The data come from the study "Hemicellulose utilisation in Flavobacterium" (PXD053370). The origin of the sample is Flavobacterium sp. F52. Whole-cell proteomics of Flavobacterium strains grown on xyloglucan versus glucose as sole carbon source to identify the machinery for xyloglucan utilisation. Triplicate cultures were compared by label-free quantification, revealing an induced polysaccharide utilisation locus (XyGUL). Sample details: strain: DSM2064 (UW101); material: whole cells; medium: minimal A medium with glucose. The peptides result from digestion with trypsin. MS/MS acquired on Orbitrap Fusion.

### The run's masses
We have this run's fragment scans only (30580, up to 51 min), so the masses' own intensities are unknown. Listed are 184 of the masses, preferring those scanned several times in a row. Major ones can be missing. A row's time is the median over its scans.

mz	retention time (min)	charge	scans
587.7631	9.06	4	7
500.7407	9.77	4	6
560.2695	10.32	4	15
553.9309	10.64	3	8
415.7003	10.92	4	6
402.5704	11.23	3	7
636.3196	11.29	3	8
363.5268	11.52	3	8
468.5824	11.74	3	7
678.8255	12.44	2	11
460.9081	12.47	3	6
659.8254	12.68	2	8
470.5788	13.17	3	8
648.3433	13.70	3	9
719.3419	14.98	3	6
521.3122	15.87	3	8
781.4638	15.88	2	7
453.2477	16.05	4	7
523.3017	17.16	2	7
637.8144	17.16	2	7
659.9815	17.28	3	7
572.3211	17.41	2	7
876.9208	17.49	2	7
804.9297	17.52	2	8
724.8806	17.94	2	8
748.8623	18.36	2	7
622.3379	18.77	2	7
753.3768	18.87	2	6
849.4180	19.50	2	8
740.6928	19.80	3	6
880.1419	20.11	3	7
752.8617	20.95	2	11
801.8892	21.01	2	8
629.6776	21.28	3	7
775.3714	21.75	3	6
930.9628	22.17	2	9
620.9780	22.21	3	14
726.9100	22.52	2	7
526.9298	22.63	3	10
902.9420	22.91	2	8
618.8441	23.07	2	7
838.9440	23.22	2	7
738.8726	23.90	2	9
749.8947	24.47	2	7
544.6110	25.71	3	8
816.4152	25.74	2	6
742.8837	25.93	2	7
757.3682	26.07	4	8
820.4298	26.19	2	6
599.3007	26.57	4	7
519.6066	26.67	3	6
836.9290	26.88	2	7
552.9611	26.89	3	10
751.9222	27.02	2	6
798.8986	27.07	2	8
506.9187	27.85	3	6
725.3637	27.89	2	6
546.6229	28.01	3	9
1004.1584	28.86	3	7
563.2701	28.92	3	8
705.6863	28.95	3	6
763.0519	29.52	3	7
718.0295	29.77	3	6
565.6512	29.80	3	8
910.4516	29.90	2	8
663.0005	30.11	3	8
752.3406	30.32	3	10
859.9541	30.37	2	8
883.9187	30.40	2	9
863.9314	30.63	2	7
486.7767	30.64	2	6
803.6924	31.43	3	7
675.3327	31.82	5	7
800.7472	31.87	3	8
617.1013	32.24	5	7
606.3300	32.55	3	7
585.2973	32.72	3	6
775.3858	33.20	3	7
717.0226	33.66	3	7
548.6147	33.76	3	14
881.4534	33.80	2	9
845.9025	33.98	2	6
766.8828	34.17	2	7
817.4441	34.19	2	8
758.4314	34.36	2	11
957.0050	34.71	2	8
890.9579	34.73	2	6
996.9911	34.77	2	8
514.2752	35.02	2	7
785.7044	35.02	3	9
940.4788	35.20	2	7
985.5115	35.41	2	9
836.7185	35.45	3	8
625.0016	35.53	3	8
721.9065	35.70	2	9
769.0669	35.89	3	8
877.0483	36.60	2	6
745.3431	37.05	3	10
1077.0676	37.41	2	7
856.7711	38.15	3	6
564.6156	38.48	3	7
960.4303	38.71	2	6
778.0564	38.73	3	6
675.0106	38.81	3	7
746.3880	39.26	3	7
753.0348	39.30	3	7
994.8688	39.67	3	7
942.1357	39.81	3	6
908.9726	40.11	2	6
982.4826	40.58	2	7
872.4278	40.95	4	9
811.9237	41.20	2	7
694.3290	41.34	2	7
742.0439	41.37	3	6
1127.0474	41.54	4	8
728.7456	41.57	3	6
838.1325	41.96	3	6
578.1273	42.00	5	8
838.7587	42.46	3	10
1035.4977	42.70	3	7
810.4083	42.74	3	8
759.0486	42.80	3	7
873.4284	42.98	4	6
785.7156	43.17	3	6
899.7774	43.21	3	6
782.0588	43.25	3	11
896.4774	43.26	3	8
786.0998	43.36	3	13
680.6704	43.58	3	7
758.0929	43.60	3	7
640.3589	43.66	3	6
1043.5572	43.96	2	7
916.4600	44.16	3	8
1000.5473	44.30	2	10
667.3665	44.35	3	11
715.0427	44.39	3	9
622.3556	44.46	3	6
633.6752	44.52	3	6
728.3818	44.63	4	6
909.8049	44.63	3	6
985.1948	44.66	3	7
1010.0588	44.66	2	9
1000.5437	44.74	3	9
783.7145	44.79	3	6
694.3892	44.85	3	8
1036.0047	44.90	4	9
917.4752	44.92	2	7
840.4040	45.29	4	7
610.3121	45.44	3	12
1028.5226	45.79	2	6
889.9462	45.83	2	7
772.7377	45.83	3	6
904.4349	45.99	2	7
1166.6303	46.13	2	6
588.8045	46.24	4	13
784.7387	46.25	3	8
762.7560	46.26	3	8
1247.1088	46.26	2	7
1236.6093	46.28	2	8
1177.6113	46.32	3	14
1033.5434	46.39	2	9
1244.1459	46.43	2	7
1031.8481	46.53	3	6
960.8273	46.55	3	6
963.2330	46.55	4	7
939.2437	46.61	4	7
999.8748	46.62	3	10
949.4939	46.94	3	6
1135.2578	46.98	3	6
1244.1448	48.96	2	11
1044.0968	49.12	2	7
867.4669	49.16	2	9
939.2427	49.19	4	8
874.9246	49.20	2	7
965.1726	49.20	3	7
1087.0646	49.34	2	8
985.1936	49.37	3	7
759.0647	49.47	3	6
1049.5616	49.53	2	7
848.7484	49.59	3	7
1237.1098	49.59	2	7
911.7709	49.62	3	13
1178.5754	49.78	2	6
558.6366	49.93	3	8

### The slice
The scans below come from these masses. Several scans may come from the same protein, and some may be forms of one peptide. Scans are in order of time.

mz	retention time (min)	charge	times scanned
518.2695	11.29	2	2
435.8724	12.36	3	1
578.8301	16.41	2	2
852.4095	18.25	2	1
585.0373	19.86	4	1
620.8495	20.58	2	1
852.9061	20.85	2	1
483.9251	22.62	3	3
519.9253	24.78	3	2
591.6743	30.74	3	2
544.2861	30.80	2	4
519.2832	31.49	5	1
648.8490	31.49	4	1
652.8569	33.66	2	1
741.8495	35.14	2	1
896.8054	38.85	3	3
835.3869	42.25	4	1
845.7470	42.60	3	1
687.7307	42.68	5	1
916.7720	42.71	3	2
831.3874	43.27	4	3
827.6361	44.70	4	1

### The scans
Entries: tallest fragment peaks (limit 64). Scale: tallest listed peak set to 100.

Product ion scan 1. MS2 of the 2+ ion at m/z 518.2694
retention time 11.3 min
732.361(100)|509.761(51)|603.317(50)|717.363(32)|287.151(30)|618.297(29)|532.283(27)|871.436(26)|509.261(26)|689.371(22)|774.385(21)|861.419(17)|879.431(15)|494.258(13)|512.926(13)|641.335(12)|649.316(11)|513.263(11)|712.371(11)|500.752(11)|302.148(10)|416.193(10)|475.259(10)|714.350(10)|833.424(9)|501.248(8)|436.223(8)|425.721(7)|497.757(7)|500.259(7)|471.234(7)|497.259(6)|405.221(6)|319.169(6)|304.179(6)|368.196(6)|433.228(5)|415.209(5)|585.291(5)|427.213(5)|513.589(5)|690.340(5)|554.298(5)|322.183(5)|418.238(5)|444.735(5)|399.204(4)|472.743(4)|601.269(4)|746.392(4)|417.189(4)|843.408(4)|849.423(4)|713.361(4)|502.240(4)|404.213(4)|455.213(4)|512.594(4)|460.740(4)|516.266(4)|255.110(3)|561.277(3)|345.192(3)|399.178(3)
Proposed sequence: FREAGGVGSR 0.99
Interpreted peaks:
319.169: y3+ +GSR
418.238: y4+ +V
475.259: y5+ +G
532.283: y6+ +G
603.317: y7+ +A
732.361: y8+ +E
444.735: y9++ +R
304.179: b2+ +FR
561.277: b5+ +EAG
618.297: b6+ +G
717.363: b7+ +V
774.385: b8+ +G
861.419: b9+ +S
302.148: y3-NH3+
714.350: y8-H2O+
871.436: y9-NH3+
436.223: y9-NH3++
287.151: b2-NH3+
415.209: b3-H2O+
416.193: b3-NH3+
601.269: b6-NH3+
843.408: b9-H2O+
405.221: a3+
689.371: a7+
746.392: a8+
833.424: a9+
509.261: p-H2O++
509.761: p-NH3++

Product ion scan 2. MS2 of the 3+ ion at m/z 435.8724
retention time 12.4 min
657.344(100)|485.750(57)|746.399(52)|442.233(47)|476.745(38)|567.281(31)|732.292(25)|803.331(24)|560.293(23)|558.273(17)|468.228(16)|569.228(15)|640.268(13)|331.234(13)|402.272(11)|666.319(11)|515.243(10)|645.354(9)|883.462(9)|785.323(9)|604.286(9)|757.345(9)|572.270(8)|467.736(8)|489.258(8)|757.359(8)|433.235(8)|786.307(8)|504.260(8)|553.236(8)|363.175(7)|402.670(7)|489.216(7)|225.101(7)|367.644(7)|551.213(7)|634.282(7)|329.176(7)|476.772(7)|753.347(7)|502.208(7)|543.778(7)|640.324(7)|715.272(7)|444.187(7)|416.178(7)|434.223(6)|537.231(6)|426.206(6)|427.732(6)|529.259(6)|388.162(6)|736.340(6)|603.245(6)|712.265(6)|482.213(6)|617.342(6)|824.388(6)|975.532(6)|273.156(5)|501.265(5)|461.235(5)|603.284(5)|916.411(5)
Proposed sequence: GDYSHTNEAIAK 0.99
Interpreted peaks:
331.234: y3+ +IAK
402.272: y4+ +A
645.354: y6+ +NE
746.399: y7+ +T
883.462: y8+ +H
442.233: y8++
485.750: y9++ +S
567.281: y10++ +Y
476.745: y9-H2O++
558.273: y10-H2O++
388.162: internal-YSH
416.178: internal-TNEA

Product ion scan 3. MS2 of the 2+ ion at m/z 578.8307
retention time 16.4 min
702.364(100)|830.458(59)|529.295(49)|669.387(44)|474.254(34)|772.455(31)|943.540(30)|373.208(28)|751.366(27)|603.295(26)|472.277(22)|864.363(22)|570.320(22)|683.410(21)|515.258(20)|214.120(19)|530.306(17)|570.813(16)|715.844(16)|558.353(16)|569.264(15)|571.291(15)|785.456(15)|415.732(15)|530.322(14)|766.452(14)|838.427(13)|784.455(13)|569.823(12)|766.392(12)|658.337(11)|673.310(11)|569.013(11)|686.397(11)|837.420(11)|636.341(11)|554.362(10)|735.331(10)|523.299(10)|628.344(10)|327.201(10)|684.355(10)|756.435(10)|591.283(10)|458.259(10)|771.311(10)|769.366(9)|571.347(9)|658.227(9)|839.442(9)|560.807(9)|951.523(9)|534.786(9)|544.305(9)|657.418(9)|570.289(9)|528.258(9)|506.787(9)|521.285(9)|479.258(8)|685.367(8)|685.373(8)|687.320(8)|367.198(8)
Proposed sequence: VNIKVETPEK 0.99
Interpreted peaks:
373.208: y3+ +PEK
474.254: y4+ +T
603.295: y5+ +E
702.364: y6+ +V
830.458: y7+ +K
415.732: y7++
943.540: y8+ +I
472.277: y8++
529.295: y9++ +N
214.120: b2+ +VN
327.201: b3+ +I
554.362: b5+ +KV
683.410: b6+ +E
784.455: b7+ +T
684.355: y6-H2O+
766.452: b7-H2O+
569.823: p-H2O++
570.320: p-NH3++
458.259: internal-KVET

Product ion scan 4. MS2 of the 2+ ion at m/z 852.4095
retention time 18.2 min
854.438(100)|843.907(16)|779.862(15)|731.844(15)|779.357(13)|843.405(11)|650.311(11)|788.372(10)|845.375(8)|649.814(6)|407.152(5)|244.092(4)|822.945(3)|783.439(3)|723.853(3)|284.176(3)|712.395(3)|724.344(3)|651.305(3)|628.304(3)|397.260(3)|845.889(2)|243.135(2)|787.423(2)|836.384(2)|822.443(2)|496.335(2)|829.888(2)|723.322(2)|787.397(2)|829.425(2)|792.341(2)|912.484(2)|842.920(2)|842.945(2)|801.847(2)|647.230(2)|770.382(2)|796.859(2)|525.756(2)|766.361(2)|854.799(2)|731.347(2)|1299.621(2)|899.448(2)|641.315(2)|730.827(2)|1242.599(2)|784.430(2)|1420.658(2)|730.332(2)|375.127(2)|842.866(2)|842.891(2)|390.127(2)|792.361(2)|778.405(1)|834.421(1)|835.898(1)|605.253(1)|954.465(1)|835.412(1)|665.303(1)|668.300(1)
Proposed sequence: KEGFNSEEASEVIHK 0.98
From: MotA/TolQ/ExbB proton channel (NU08_1499, A0A444VZX9, Flavobacterium anhuiense)
Interpreted peaks:
284.176: y2+ +HK
397.260: y3+ +I
712.395: y6+ +SEV
783.439: y7+ +A
912.484: y8+ +E
1242.599: y11+ +NSE
723.853: y13++ +GF
788.372: y14++ +E
792.361: b7+
1420.658: b13+
779.357: b14++ +H
779.862: y14-NH3++
843.405: p-H2O++
843.907: p-NH3++

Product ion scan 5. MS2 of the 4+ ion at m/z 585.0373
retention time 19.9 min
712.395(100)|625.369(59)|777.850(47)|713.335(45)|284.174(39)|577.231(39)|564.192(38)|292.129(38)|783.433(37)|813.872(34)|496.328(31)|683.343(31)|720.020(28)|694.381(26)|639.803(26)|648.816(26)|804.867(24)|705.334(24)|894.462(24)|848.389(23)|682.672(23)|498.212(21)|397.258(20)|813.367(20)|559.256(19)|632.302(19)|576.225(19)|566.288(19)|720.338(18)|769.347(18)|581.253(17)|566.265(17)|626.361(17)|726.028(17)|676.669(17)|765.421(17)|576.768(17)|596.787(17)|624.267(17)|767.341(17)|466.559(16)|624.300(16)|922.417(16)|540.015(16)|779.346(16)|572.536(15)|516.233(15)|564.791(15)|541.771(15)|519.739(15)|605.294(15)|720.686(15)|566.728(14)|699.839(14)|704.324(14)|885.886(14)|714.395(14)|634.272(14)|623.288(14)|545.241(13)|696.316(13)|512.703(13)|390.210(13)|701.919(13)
Compared with scan 4, this peptide measures about 633.32 Da heavier. The peaks in common include scan 4's y2+, y3+, y6+ and y7+.
Proposed sequence: YQDVKKEGFNSEEASEVIHK 0.99
From: MotA/TolQ/ExbB proton channel (NU08_1499, A0A444VZX9, Flavobacterium anhuiense)
Interpreted peaks:
284.174: y2+ +HK
397.258: y3+ +I
496.328: y4+ +V
625.369: y5+ +E
712.395: y6+ +S
783.433: y7+ +A
564.791: y10++ +SEE
682.672: y18+++
292.129: b2+ +YQ
605.294: b10++
648.816: b11++ +S
713.335: b12++ +E
777.850: b13++ +E
813.367: b14++ +A
694.381: y6-H2O+
765.421: y7-H2O+
894.462: y8-H2O+
596.787: b10-NH3++
639.803: b11-H2O++
704.324: b12-H2O++
769.347: b13-NH3++
804.867: b14-NH3++
848.389: b15-NH3++
813.872: b14++ iso1

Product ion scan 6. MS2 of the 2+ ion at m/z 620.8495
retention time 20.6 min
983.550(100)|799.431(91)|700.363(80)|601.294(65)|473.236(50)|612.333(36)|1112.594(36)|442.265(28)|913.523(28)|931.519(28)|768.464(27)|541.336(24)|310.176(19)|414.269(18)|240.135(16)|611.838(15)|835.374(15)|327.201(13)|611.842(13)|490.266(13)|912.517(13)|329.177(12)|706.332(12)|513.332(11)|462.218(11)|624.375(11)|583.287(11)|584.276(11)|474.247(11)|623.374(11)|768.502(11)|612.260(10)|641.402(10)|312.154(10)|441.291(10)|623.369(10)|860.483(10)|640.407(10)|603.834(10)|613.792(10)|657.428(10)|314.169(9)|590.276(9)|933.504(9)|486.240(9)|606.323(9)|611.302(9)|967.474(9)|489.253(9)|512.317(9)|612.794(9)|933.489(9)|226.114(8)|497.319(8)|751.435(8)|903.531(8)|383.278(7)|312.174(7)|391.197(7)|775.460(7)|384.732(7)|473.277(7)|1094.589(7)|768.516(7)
Proposed sequence: KEAIVVQYYK 0.99
Interpreted peaks:
310.176: y2+ +YK
473.236: y3+ +Y
601.294: y4+ +Q
700.363: y5+ +V
799.431: y6+ +V
912.517: y7+ +I
983.550: y8+ +A
1112.594: y9+ +E
329.177: b3+ +KEA
442.265: b4+ +I
541.336: b5+ +V
640.407: b6+ +V
768.464: b7+ +Q
384.732: b7++
931.519: b8+ +Y
1094.589: b9+ +Y
583.287: y4-H2O+
584.276: y4-NH3+
240.135: b2-H2O+
312.154: b3-NH3+
623.374: b6-NH3+
751.435: b7-NH3+
913.523: b8-H2O+
414.269: a4+
903.531: a8+
611.842: p-H2O++
612.333: p-NH3++
314.169: internal-EAI
327.201: internal-VVQ
391.197: internal-VQY
490.266: internal-VVQY

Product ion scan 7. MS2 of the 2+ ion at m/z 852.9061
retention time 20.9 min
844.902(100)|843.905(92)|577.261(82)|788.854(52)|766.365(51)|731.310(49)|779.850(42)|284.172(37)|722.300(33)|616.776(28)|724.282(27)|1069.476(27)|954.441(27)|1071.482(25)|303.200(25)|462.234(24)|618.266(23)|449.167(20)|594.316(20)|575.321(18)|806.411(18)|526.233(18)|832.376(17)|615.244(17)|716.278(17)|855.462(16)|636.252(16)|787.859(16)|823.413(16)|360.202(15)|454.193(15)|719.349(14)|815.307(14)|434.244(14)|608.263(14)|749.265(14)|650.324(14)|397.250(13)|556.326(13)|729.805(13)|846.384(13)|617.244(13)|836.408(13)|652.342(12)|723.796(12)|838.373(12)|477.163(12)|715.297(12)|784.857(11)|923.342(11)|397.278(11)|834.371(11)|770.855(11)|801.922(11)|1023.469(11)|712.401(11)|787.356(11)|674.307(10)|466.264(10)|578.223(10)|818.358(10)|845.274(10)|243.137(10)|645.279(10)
Compared with scan 4, the neutral mass is about 0.99 Da heavier. The peaks in common include scan 4's y2+, y3+ and y6+. Shifted by that mass, divided by the ion's charge: that scan's b14++ to 779.850, y14++ to 788.854.
Proposed sequence: KEGFN[Deamidated]SEEASEVIHK 0.98
From: MotA/TolQ/ExbB proton channel (NU08_1499, A0A444VZX9, Flavobacterium anhuiense)
Interpreted peaks:
284.172: y2+ +HK
397.250: y3+ +I
712.401: y6+ +SEV
788.854: y14++
462.234: b4+
577.261: b5+ +N[Deamidated]
779.850: b14++
770.855: b14-H2O++
843.905: p-H2O++
449.167: internal-EGFN[Deamidated]

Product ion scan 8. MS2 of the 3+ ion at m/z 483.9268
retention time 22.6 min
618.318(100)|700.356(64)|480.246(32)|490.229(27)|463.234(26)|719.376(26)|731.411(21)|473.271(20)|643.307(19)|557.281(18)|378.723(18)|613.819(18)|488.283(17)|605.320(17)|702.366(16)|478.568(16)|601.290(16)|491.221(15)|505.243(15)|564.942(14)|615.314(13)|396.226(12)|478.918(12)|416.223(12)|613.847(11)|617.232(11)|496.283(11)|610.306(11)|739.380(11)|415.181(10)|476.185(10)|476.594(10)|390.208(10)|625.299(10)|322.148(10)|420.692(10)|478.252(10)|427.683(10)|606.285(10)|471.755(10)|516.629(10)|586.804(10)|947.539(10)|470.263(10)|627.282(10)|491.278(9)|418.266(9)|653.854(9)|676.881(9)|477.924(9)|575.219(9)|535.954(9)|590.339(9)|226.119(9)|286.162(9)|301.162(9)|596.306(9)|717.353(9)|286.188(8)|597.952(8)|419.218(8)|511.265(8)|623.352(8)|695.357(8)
Proposed sequence: DKNFLTIEDARK 0.90
From: Methionine synthase (NU08_1110, A0A444W3J4, Flavobacterium anhuiense)
Interpreted peaks:
731.411: y6+
473.271: y8++ +LT
505.243: b4+
618.318: b5+ +L
719.376: b6+ +T
286.188: y2-NH3+
226.119: b2-H2O+
601.290: b5-NH3+
477.924: p-H2O+++
478.252: p-NH3+++

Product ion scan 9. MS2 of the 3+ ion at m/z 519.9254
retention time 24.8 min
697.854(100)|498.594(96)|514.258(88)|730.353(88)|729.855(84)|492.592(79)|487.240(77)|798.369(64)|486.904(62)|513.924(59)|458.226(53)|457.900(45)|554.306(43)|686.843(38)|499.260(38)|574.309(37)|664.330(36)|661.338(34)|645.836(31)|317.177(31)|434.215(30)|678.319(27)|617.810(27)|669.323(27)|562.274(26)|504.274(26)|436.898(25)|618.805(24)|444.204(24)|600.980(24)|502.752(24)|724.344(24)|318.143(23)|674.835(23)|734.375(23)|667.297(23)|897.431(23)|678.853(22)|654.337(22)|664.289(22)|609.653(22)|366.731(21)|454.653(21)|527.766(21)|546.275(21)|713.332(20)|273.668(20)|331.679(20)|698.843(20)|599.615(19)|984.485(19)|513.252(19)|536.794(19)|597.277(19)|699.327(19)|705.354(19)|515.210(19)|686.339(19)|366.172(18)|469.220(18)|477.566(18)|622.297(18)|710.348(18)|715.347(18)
Proposed sequence: VSHIHSVEDFIM[Oxidation]K 0.99
From: Formyltetrahydrofolate deformylase (purU, A0A444VYK2, Flavobacterium anhuiense)
Interpreted peaks:
554.306: y4+
669.323: y5+ +D
798.369: y6+ +E
897.431: y7+ +V
984.485: y8+ +S
617.810: y10++ +IH
686.339: y11++ +H
729.855: y12++ +S
486.904: y12+++
574.309: b5+
661.338: b6+ +S
502.752: b9++ +VED
734.375: y6-CH4SO+
654.337: y11-CH4SO++
697.854: y12-CH4SO++
498.594: p-CH4SO+++
513.924: p-H2O+++
514.258: p-NH3+++
487.240: y12+++ iso1
730.353: y12++ iso1

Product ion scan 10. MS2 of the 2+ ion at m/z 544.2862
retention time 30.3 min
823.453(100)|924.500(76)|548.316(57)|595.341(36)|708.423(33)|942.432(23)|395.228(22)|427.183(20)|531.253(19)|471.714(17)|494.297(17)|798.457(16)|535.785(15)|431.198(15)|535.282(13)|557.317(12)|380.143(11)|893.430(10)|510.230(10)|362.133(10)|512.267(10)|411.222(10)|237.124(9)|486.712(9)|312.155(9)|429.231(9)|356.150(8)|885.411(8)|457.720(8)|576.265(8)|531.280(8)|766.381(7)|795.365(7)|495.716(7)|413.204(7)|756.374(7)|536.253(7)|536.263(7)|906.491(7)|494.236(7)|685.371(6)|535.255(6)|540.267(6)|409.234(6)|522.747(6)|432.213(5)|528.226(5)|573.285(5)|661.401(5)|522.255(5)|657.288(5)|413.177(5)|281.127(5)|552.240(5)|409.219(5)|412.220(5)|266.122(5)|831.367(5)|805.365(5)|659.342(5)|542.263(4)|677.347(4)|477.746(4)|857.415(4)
Proposed sequence: YTDLTVFTK 0.99
Interpreted peaks:
395.228: y3+ +FTK
494.297: y4+ +V
595.341: y5+ +T
708.423: y6+ +L
823.453: y7+ +D
924.500: y8+ +T
380.143: b3+ +YTD
906.491: y8-H2O+
362.133: b3-H2O+
576.265: b5-H2O+
237.124: a2+
535.282: p-H2O++
429.231: internal-DLTV
535.785: p-H2O++ iso1

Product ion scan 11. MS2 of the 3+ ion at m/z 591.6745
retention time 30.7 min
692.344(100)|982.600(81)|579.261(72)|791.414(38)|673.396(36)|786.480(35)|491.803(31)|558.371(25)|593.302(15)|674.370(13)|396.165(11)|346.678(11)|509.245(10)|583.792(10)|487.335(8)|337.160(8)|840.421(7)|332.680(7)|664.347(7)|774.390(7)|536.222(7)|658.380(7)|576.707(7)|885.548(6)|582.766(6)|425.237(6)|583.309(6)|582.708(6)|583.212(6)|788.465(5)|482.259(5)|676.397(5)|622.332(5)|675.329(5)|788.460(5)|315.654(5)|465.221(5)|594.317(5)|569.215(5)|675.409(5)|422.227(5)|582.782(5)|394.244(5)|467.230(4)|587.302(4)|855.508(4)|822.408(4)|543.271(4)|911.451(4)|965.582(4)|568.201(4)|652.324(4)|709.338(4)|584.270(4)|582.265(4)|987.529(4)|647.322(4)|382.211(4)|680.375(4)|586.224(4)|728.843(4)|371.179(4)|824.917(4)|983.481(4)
Proposed sequence: AHQQNIVPVIDAALRK 0.99
From: tRNA N6-adenosine threonylcarbamoyltransferase (tsaD, A0AAC9D3Z4, Flavobacterium anhuiense)
Interpreted peaks:
487.335: y4+
558.371: y5+ +A
673.396: y6+ +D
786.480: y7+ +I
885.548: y8+ +V
982.600: y9+ +P
491.803: y9++
337.160: b3+ +AHQ
465.221: b4+ +Q
579.261: b5+ +N
692.344: b6+ +I
346.678: b6++
791.414: b7+ +V
987.529: b9+ +PV
965.582: y9-NH3+
774.390: b7-NH3+
664.347: a6+
425.237: internal-PVID

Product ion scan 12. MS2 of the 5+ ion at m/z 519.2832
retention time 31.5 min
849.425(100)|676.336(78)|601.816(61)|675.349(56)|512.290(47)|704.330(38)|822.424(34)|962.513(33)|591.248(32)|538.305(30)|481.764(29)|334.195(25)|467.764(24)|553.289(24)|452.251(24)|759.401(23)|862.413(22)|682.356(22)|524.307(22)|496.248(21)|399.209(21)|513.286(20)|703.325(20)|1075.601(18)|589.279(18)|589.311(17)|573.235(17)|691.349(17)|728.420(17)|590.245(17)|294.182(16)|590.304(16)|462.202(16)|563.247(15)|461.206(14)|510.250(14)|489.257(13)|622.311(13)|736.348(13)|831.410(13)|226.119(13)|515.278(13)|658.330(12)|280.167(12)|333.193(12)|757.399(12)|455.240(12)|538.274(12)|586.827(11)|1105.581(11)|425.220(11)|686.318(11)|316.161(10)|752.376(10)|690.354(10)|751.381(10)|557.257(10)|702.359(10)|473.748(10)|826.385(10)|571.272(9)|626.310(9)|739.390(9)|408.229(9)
Proposed sequence: IINIHHSFLPAFPGAKPYHSAFK 0.99
From: Formyltetrahydrofolate deformylase (purU, A0A444VYK2, Flavobacterium anhuiense)
Interpreted peaks:
294.182: y2+ +FK
452.251: y4+ +SA
589.311: y5+ +H
752.376: y6+ +Y
849.425: y7+ +P
425.220: y7++
489.257: y8++ +K
1105.581: y10+ +GA
553.289: y10++
601.816: y11++ +P
675.349: y12++ +F
759.401: y14++ +PA
728.420: b6+
408.229: b7++ +S
962.513: b8+ +F
481.764: b8++
1075.601: b9+ +L
538.305: b9++
586.827: b10++ +P
831.410: y7-H2O+
702.359: y13-NH3++
226.119: internal-PGA

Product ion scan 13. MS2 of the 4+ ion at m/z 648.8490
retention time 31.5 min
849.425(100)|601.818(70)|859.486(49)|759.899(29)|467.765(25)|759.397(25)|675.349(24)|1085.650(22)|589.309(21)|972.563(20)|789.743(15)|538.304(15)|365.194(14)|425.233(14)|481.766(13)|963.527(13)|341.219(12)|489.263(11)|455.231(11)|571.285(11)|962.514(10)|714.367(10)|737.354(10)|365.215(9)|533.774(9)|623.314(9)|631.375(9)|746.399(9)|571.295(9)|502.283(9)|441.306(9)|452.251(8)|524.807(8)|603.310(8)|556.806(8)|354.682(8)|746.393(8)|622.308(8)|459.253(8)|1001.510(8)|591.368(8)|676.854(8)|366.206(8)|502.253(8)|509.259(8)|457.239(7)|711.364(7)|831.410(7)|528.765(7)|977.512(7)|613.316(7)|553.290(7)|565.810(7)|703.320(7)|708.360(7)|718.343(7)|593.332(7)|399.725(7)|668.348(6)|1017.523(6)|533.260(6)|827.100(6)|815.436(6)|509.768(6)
Same neutral mass as scan 12, at another charge and at about the same time. The peaks in common include scan 12's y4+, y5+, y7+, y8++, y10++, y11++, y12++ and y14++.
Proposed sequence: IINIHHSFLPAFPGAKPYHSAFK 0.99
From: Formyltetrahydrofolate deformylase (purU, A0A444VYK2, Flavobacterium anhuiense)
Interpreted peaks:
365.215: y3+ +AFK
452.251: y4+ +S
589.309: y5+ +H
849.425: y7+ +PY
977.512: y8+ +K
489.263: y8++
553.290: y10++ +GA
601.818: y11++ +P
675.349: y12++ +F
759.397: y14++ +PA
1001.510: y18++
827.100: y22+++
341.219: b3+ +IIN
591.368: b5+ +IH
962.514: b8+ +HSF
481.766: b8++
538.304: b9++ +L
571.295: y5-H2O+
831.410: y7-H2O+
365.194: internal-NIH
502.253: internal-NIHH
703.320: internal-PYHSAF
759.899: y14++ iso1

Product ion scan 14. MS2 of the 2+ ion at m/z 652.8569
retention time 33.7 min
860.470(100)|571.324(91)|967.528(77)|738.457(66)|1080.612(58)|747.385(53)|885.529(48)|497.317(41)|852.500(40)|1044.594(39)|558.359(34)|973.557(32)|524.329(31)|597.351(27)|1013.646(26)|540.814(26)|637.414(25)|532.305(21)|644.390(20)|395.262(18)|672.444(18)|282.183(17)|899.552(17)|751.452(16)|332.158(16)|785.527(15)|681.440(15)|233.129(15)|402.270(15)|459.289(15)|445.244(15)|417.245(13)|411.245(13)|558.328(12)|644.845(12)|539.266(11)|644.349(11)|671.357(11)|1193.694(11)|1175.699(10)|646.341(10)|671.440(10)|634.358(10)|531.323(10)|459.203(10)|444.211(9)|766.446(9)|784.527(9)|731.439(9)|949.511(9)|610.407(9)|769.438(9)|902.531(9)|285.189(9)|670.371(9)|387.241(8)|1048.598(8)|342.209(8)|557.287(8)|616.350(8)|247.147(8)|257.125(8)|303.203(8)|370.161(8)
Proposed sequence: YPAILTDEVVGK 0.99
From: Methionine synthase (NU08_1110, A0A444W3J4, Flavobacterium anhuiense)
Interpreted peaks:
303.203: y3+ +VGK
402.270: y4+ +V
646.341: y6+ +DE
747.385: y7+ +T
860.470: y8+ +L
973.557: y9+ +I
1044.594: y10+ +A
571.324: y11++ +P
332.158: b3+ +YPA
445.244: b4+ +I
558.328: b5+ +L
285.189: y3-H2O+
233.129: a2+
644.349: p-NH3++
282.183: internal-PAI
395.262: internal-PAIL
644.845: p-NH3++ iso1
Likely interfering peptide: KYIDIIVGGVVK (2+, m/z 652.40): y5+ 459.289, y6+ 558.359, y7+ 671.440, y8+ 784.527, y9+ 899.552, b8+ 902.531, y11+ 1175.699

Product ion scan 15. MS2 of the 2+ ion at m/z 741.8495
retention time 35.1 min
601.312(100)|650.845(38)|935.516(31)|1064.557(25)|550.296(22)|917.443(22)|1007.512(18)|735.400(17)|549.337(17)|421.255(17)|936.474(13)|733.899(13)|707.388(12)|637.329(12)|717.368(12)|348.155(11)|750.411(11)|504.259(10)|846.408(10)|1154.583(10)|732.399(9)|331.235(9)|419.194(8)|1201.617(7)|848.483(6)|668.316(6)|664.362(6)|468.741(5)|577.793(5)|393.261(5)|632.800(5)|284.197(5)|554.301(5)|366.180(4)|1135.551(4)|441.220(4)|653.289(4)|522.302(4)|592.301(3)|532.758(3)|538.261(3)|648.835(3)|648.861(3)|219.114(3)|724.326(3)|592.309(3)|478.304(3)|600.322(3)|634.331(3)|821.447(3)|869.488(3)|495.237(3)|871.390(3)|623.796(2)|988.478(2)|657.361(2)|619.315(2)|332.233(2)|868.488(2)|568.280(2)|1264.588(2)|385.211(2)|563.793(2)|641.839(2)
Proposed sequence: FAEAFAEYLHER 0.99
From: Methionine synthase (NU08_1110, A0A444W3J4, Flavobacterium anhuiense)
Interpreted peaks:
441.220: y3+ +HER
554.301: y4+ +L
717.368: y5+ +Y
846.408: y6+ +E
917.443: y7+ +A
532.758: y8++ +F
1135.551: y9+ +A
568.280: y9++
1264.588: y10+ +E
632.800: y10++
668.316: y11++ +A
219.114: b2+ +FA
348.155: b3+ +E
419.194: b4+ +A
623.796: y10-H2O++

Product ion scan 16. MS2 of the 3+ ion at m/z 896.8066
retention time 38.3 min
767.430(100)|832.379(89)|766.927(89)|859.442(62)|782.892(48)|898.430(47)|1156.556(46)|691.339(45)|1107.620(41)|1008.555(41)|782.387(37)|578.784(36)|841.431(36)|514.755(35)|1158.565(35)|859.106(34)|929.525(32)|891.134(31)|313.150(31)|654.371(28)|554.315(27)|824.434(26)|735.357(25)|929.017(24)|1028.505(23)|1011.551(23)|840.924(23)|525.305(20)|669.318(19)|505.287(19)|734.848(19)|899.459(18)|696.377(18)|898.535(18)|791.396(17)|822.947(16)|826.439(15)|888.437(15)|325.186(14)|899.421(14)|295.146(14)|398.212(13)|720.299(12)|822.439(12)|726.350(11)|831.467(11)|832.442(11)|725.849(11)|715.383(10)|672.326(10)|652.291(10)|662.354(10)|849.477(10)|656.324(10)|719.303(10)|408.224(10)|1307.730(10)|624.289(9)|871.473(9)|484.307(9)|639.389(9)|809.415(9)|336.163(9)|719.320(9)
Proposed sequence: no reliable match

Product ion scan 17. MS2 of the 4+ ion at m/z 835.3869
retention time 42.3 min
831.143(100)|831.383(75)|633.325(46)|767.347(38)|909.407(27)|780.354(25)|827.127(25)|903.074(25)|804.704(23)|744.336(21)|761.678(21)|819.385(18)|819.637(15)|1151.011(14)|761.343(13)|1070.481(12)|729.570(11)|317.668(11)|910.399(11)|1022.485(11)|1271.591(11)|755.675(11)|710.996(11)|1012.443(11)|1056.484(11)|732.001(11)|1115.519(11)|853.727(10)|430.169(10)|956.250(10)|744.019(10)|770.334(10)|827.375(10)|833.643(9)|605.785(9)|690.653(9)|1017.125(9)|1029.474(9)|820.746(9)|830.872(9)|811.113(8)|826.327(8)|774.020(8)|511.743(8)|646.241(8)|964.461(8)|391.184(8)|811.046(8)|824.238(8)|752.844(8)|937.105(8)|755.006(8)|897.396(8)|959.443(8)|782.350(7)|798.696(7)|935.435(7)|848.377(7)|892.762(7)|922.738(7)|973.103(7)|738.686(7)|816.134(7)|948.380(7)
Proposed sequence: EGFNSEEASEVIHKEIEEATSLEM[Oxidation]PM[Oxidation]LEK 0.90
From: MotA/TolQ/ExbB proton channel (NU08_1499, A0A444VZX9, Flavobacterium anhuiense)
Interpreted peaks:
633.325: y5+
780.354: y6+ +M[Oxidation]
909.407: y7+ +E
1022.485: y8+ +L
511.743: y8++
605.785: y10++ +TS
935.435: y24+++
964.461: y25+++ +S
1070.481: y28+++ +GFN
1029.474: b18++
1115.519: b20++ +AT
744.019: b20+++
853.727: b23+++ +SLE
761.343: y13-H2O++
430.169: b4-H2O+
646.241: b6-H2O+
1056.484: b19-NH3++
1271.591: b23-NH3++
819.385: p-CH4SO++++
830.872: p-H2O++++
831.143: p-NH3++++
819.637: p-CH4SO++++ iso1

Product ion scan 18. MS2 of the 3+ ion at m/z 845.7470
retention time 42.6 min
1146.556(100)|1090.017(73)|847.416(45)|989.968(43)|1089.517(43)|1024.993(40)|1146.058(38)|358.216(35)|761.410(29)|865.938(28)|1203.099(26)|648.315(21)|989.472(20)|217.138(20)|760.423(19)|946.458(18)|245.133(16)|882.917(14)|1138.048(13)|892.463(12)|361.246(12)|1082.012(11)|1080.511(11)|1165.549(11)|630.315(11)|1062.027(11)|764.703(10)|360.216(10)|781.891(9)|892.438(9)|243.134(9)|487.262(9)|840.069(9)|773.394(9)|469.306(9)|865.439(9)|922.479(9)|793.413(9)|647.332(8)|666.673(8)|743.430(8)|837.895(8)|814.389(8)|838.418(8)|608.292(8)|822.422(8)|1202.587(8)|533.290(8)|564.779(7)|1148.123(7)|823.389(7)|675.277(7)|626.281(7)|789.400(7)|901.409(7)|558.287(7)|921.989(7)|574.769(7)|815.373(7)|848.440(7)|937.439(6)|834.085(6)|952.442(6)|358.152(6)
Proposed sequence: MIIEASQNSHFLSWMLNGDLTK 0.90
Interpreted peaks:
361.246: y3+ +LTK
533.290: y5+ +GD
647.332: y6+ +N
760.423: y7+ +L
989.472: y17++
1024.993: y18++ +A
1089.517: y19++ +E
1146.058: y20++ +I
1202.587: y21++ +I
245.133: b2+ +MI
358.216: b3+ +I
487.262: b4+ +E
558.287: b5+ +A
773.394: b7+ +SQ
630.315: y6-NH3+
1146.556: y10-H2O+
937.439: y16-NH3++
1080.511: y19-H2O++
814.389: b14-NH3++
217.138: a2+
840.069: p-NH3+++
243.134: internal-IE
989.968: y17++ iso1
1090.017: y19++ iso1

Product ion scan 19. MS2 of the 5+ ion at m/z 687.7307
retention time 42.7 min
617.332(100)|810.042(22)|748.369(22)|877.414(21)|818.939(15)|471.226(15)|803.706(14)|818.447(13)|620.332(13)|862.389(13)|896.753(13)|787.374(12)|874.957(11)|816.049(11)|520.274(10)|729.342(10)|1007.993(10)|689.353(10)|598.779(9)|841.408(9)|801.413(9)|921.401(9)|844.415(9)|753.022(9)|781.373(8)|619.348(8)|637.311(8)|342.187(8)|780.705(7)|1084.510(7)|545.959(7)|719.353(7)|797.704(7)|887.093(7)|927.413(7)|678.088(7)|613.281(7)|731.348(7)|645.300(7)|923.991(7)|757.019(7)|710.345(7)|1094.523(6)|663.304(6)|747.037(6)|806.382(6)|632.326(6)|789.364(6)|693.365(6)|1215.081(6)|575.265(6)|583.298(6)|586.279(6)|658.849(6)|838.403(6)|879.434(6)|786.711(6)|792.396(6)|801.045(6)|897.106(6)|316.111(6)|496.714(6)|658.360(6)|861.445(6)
Proposed sequence: KEGFNSEEASEVIHKEIEEATSLEMPMLEK 0.90
From: MotA/TolQ/ExbB proton channel (NU08_1499, A0A444VZX9, Flavobacterium anhuiense)
Interpreted peaks:
520.274: y4+
617.332: y5+ +P
748.369: y6+ +M
877.414: y7+ +E
1007.993: y17++
663.304: b6+
921.401: b8+ +EE
496.714: b9++ +A
729.342: b19+++
753.022: b20+++ +A
786.711: b21+++ +T
731.348: y6-NH3+
645.300: b6-H2O+
1084.510: b19-H2O++
471.226: internal-LEMP

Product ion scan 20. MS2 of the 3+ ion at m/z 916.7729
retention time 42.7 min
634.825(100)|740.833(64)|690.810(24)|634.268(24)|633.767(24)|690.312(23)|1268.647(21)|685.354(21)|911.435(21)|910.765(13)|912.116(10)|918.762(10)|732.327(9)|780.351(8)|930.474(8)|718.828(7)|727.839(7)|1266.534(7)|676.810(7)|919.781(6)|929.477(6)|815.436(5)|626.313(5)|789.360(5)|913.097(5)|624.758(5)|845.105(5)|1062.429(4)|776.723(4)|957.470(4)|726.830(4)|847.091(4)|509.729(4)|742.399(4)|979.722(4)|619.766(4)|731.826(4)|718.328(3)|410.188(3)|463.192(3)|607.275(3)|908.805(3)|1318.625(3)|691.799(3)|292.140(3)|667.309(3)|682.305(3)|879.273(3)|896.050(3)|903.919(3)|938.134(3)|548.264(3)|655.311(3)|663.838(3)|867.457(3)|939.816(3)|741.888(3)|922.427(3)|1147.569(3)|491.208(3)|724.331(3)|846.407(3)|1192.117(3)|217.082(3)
Proposed sequence: GFSYKDEYFELTPIENSYASFLK 0.90
Interpreted peaks:
815.436: y7+
929.477: y8+ +N
1268.647: y11+ +PIE
634.825: y11++
685.354: y12++ +T
741.888: y13++ +L
1147.569: y19++
1266.534: b10+
633.767: b10++
690.312: b11++ +L
740.833: b12++ +T
789.360: b13++ +P
626.313: y11-NH3++
624.758: b10-H2O++
731.826: b12-H2O++
732.327: b12-NH3++
780.351: b13-H2O++
910.765: p-H2O+++
634.268: b10++ iso1
690.810: b11++ iso1

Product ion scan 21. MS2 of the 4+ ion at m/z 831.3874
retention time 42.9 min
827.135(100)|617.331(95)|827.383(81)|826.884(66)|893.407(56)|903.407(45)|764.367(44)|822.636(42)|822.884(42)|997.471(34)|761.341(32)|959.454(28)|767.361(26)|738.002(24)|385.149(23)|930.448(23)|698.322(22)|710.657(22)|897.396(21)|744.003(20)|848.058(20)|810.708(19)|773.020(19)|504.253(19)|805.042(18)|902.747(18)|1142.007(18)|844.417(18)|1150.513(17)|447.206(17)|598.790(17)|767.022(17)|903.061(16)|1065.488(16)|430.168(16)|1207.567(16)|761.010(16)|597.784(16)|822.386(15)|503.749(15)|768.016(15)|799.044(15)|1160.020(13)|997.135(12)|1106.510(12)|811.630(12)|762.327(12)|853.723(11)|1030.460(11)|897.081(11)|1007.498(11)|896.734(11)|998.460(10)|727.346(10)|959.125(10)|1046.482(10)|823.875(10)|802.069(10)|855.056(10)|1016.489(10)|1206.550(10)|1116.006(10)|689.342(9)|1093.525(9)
Against scan 17, the neutral mass is about 16.00 Da lighter. Shared peaks include that scan's b20+++ and b23+++. Moved by the same mass, divided by the ion's charge: scan 17's y5+ to 617.331, y6+ to 764.367, y7+ to 893.407, y8++ to 503.749, y10++ to 597.784.
Proposed sequence: EGFNSEEASEVIHKEIEEATSLEM[Oxidation]PMLEK 0.90
From: MotA/TolQ/ExbB proton channel (NU08_1499, A0A444VZX9, Flavobacterium anhuiense)
Interpreted peaks:
617.331: y5+
764.367: y6+ +M[Oxidation]
893.407: y7+ +E
447.206: y7++
503.749: y8++ +L
1093.525: y9+ +S
597.784: y10++ +T
959.125: y25+++
997.135: y26+++ +N
744.003: b20+++
773.020: b21+++ +S
810.708: b22+++ +L
853.723: b23+++ +E
902.747: b24+++ +M[Oxidation]
430.168: b4-H2O+
1106.510: b20-H2O++
1150.513: b21-NH3++
1206.550: b22-H2O++
826.884: p-H2O++++
827.135: p-NH3++++
504.253: y8++ iso1
827.383: p-NH3++++ iso1
959.454: y25+++ iso1
997.471: y26+++ iso1

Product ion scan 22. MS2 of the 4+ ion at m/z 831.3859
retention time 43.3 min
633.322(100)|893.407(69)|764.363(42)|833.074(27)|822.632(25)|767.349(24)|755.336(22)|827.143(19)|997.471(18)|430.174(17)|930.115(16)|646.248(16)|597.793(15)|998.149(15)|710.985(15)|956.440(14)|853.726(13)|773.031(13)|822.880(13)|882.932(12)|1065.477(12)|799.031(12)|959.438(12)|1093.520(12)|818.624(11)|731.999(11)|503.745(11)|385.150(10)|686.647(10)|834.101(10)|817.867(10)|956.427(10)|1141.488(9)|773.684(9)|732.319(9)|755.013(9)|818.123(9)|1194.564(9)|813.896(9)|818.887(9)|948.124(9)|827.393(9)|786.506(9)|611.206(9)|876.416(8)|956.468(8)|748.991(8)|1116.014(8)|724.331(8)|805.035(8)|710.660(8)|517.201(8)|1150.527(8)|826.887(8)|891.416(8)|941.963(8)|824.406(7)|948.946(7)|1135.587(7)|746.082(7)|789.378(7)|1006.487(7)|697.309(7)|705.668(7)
Same precursor as scan 21 and at about the same time. A modification may sit on another residue here, which would move the fragments between the two sites. The peaks in common include that scan's b23+++, y6+, y7+, y8++, y9+ and y10++.
Proposed sequence: EGFNSEEASEVIHKEIEEATSLEMPM[Oxidation]LEK 0.90
From: MotA/TolQ/ExbB proton channel (NU08_1499, A0A444VZX9, Flavobacterium anhuiense)
Interpreted peaks:
633.322: y5+
764.363: y6+ +M
893.407: y7+ +E
1006.487: y8+ +L
503.745: y8++
1093.520: y9+ +S
1194.564: y10+ +T
597.793: y10++
818.887: y14++
930.115: y24+++
686.647: b18+++
853.726: b23+++
430.174: b4-H2O+
517.201: b5-H2O+
646.248: b6-H2O+
891.416: b16-H2O++
956.440: b17-NH3++
826.887: p-H2O++++
827.143: p-H2O++++ iso1
827.393: p-H2O++++ iso2

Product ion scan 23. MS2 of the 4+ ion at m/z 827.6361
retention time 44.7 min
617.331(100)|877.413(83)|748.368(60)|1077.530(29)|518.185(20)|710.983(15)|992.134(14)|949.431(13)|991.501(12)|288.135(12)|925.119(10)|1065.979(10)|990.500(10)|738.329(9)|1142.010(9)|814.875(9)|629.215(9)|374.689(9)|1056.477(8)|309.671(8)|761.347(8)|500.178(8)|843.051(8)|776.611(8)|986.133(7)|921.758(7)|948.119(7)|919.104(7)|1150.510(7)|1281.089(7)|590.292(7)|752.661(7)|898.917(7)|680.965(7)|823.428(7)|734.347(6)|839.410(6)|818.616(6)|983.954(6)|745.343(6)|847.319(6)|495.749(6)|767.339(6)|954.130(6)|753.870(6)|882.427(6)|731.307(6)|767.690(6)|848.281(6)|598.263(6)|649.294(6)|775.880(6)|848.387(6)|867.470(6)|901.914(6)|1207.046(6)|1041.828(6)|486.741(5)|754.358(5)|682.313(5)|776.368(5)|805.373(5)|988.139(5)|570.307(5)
Against scan 19, this peptide measures about 127.10 Da lighter. Shared peaks include that scan's y5+, y6+ and y7+.
Proposed sequence: EGFN[Deamidated]SEEASEVIHKEIEEATSLEMPMLEK 0.60; else EGFNSEEASEVIHKEIEEATSLEMPMLEK at M+1 0.20; else something unlisted 0.20
The extra dalton could be deamidation or an isotope peak.
From: MotA/TolQ/ExbB proton channel (NU08_1499, A0A444VZX9, Flavobacterium anhuiense), if the peptide is right
Interpreted peaks, taking the likeliest candidate:
617.331: y5+
748.368: y6+ +M
374.689: y6++
877.413: y7+ +E
990.500: y8+ +L
495.749: y8++
1077.530: y9+ +S
754.358: y13++
992.134: y26+++
745.343: y13-H2O++
518.185: b5-H2O+
1056.477: b19-H2O++
1150.510: b21-H2O++
1207.046: b22-H2O++
991.501: y8+ iso1

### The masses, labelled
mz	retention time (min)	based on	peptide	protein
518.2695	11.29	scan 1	FREAGGVGSR	-
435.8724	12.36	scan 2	GDYSHTNEAIAK	-
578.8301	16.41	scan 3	VNIKVETPEK	-
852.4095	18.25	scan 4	KEGFNSEEASEVIHK	MotA/TolQ/ExbB proton channel (A0A444VZX9)
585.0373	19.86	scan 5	YQDVKKEGFNSEEASEVIHK	MotA/TolQ/ExbB proton channel (A0A444VZX9)
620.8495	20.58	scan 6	KEAIVVQYYK	-
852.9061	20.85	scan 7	KEGFN[Deamidated]SEEASEVIHK	MotA/TolQ/ExbB proton channel (A0A444VZX9)
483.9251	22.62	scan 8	DKNFLTIEDARK	Methionine synthase (A0A444W3J4)
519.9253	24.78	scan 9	VSHIHSVEDFIM[Oxidation]K	purU
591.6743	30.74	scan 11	AHQQNIVPVIDAALRK	tsaD
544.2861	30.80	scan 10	YTDLTVFTK	-
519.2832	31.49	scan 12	IINIHHSFLPAFPGAKPYHSAFK	purU
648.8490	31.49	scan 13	IINIHHSFLPAFPGAKPYHSAFK	purU
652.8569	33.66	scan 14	YPAILTDEVVGK	Methionine synthase (A0A444W3J4)
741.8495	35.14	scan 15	FAEAFAEYLHER	Methionine synthase (A0A444W3J4)
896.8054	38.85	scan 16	not assigned	-
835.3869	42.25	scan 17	EGFNSEEASEVIHKEIEEATSLEM[Oxidation]PM[Oxidation]LEK	MotA/TolQ/ExbB proton channel (A0A444VZX9)
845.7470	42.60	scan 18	MIIEASQNSHFLSWMLNGDLTK	-
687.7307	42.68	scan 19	KEGFNSEEASEVIHKEIEEATSLEMPMLEK	MotA/TolQ/ExbB proton channel (A0A444VZX9)
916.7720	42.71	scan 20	GFSYKDEYFELTPIENSYASFLK	-
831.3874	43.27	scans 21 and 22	EGFNSEEASEVIHKEIEEATSLEMPM[Oxidation]LEK	MotA/TolQ/ExbB proton channel (A0A444VZX9)
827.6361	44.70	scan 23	EGFN[Deamidated]SEEASEVIHKEIEEATSLEMPMLEK (uncertain)	MotA/TolQ/ExbB proton channel (A0A444VZX9), if the peptide is right

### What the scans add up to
- Scans 4, 5, 7, 17, 19, 21 and 22: 4 peptides of MotA/TolQ/ExbB proton channel (NU08_1499, A0A444VZX9, Flavobacterium anhuiense). These scans cover residues 139-173 of its 274 residues. Scan 23 may belong here too.
- Scans 8, 14 and 15: 3 peptides of Methionine synthase (NU08_1110, A0A444W3J4, Flavobacterium anhuiense). These scans cover residues 567-578, 627-638 and 762-773 of its 891 residues.
- Scans 9, 12 and 13: 2 peptides of Formyltetrahydrofolate deformylase (purU, A0A444VYK2, Flavobacterium anhuiense). These scans cover residues 188-210 and 240-252 of its 284 residues.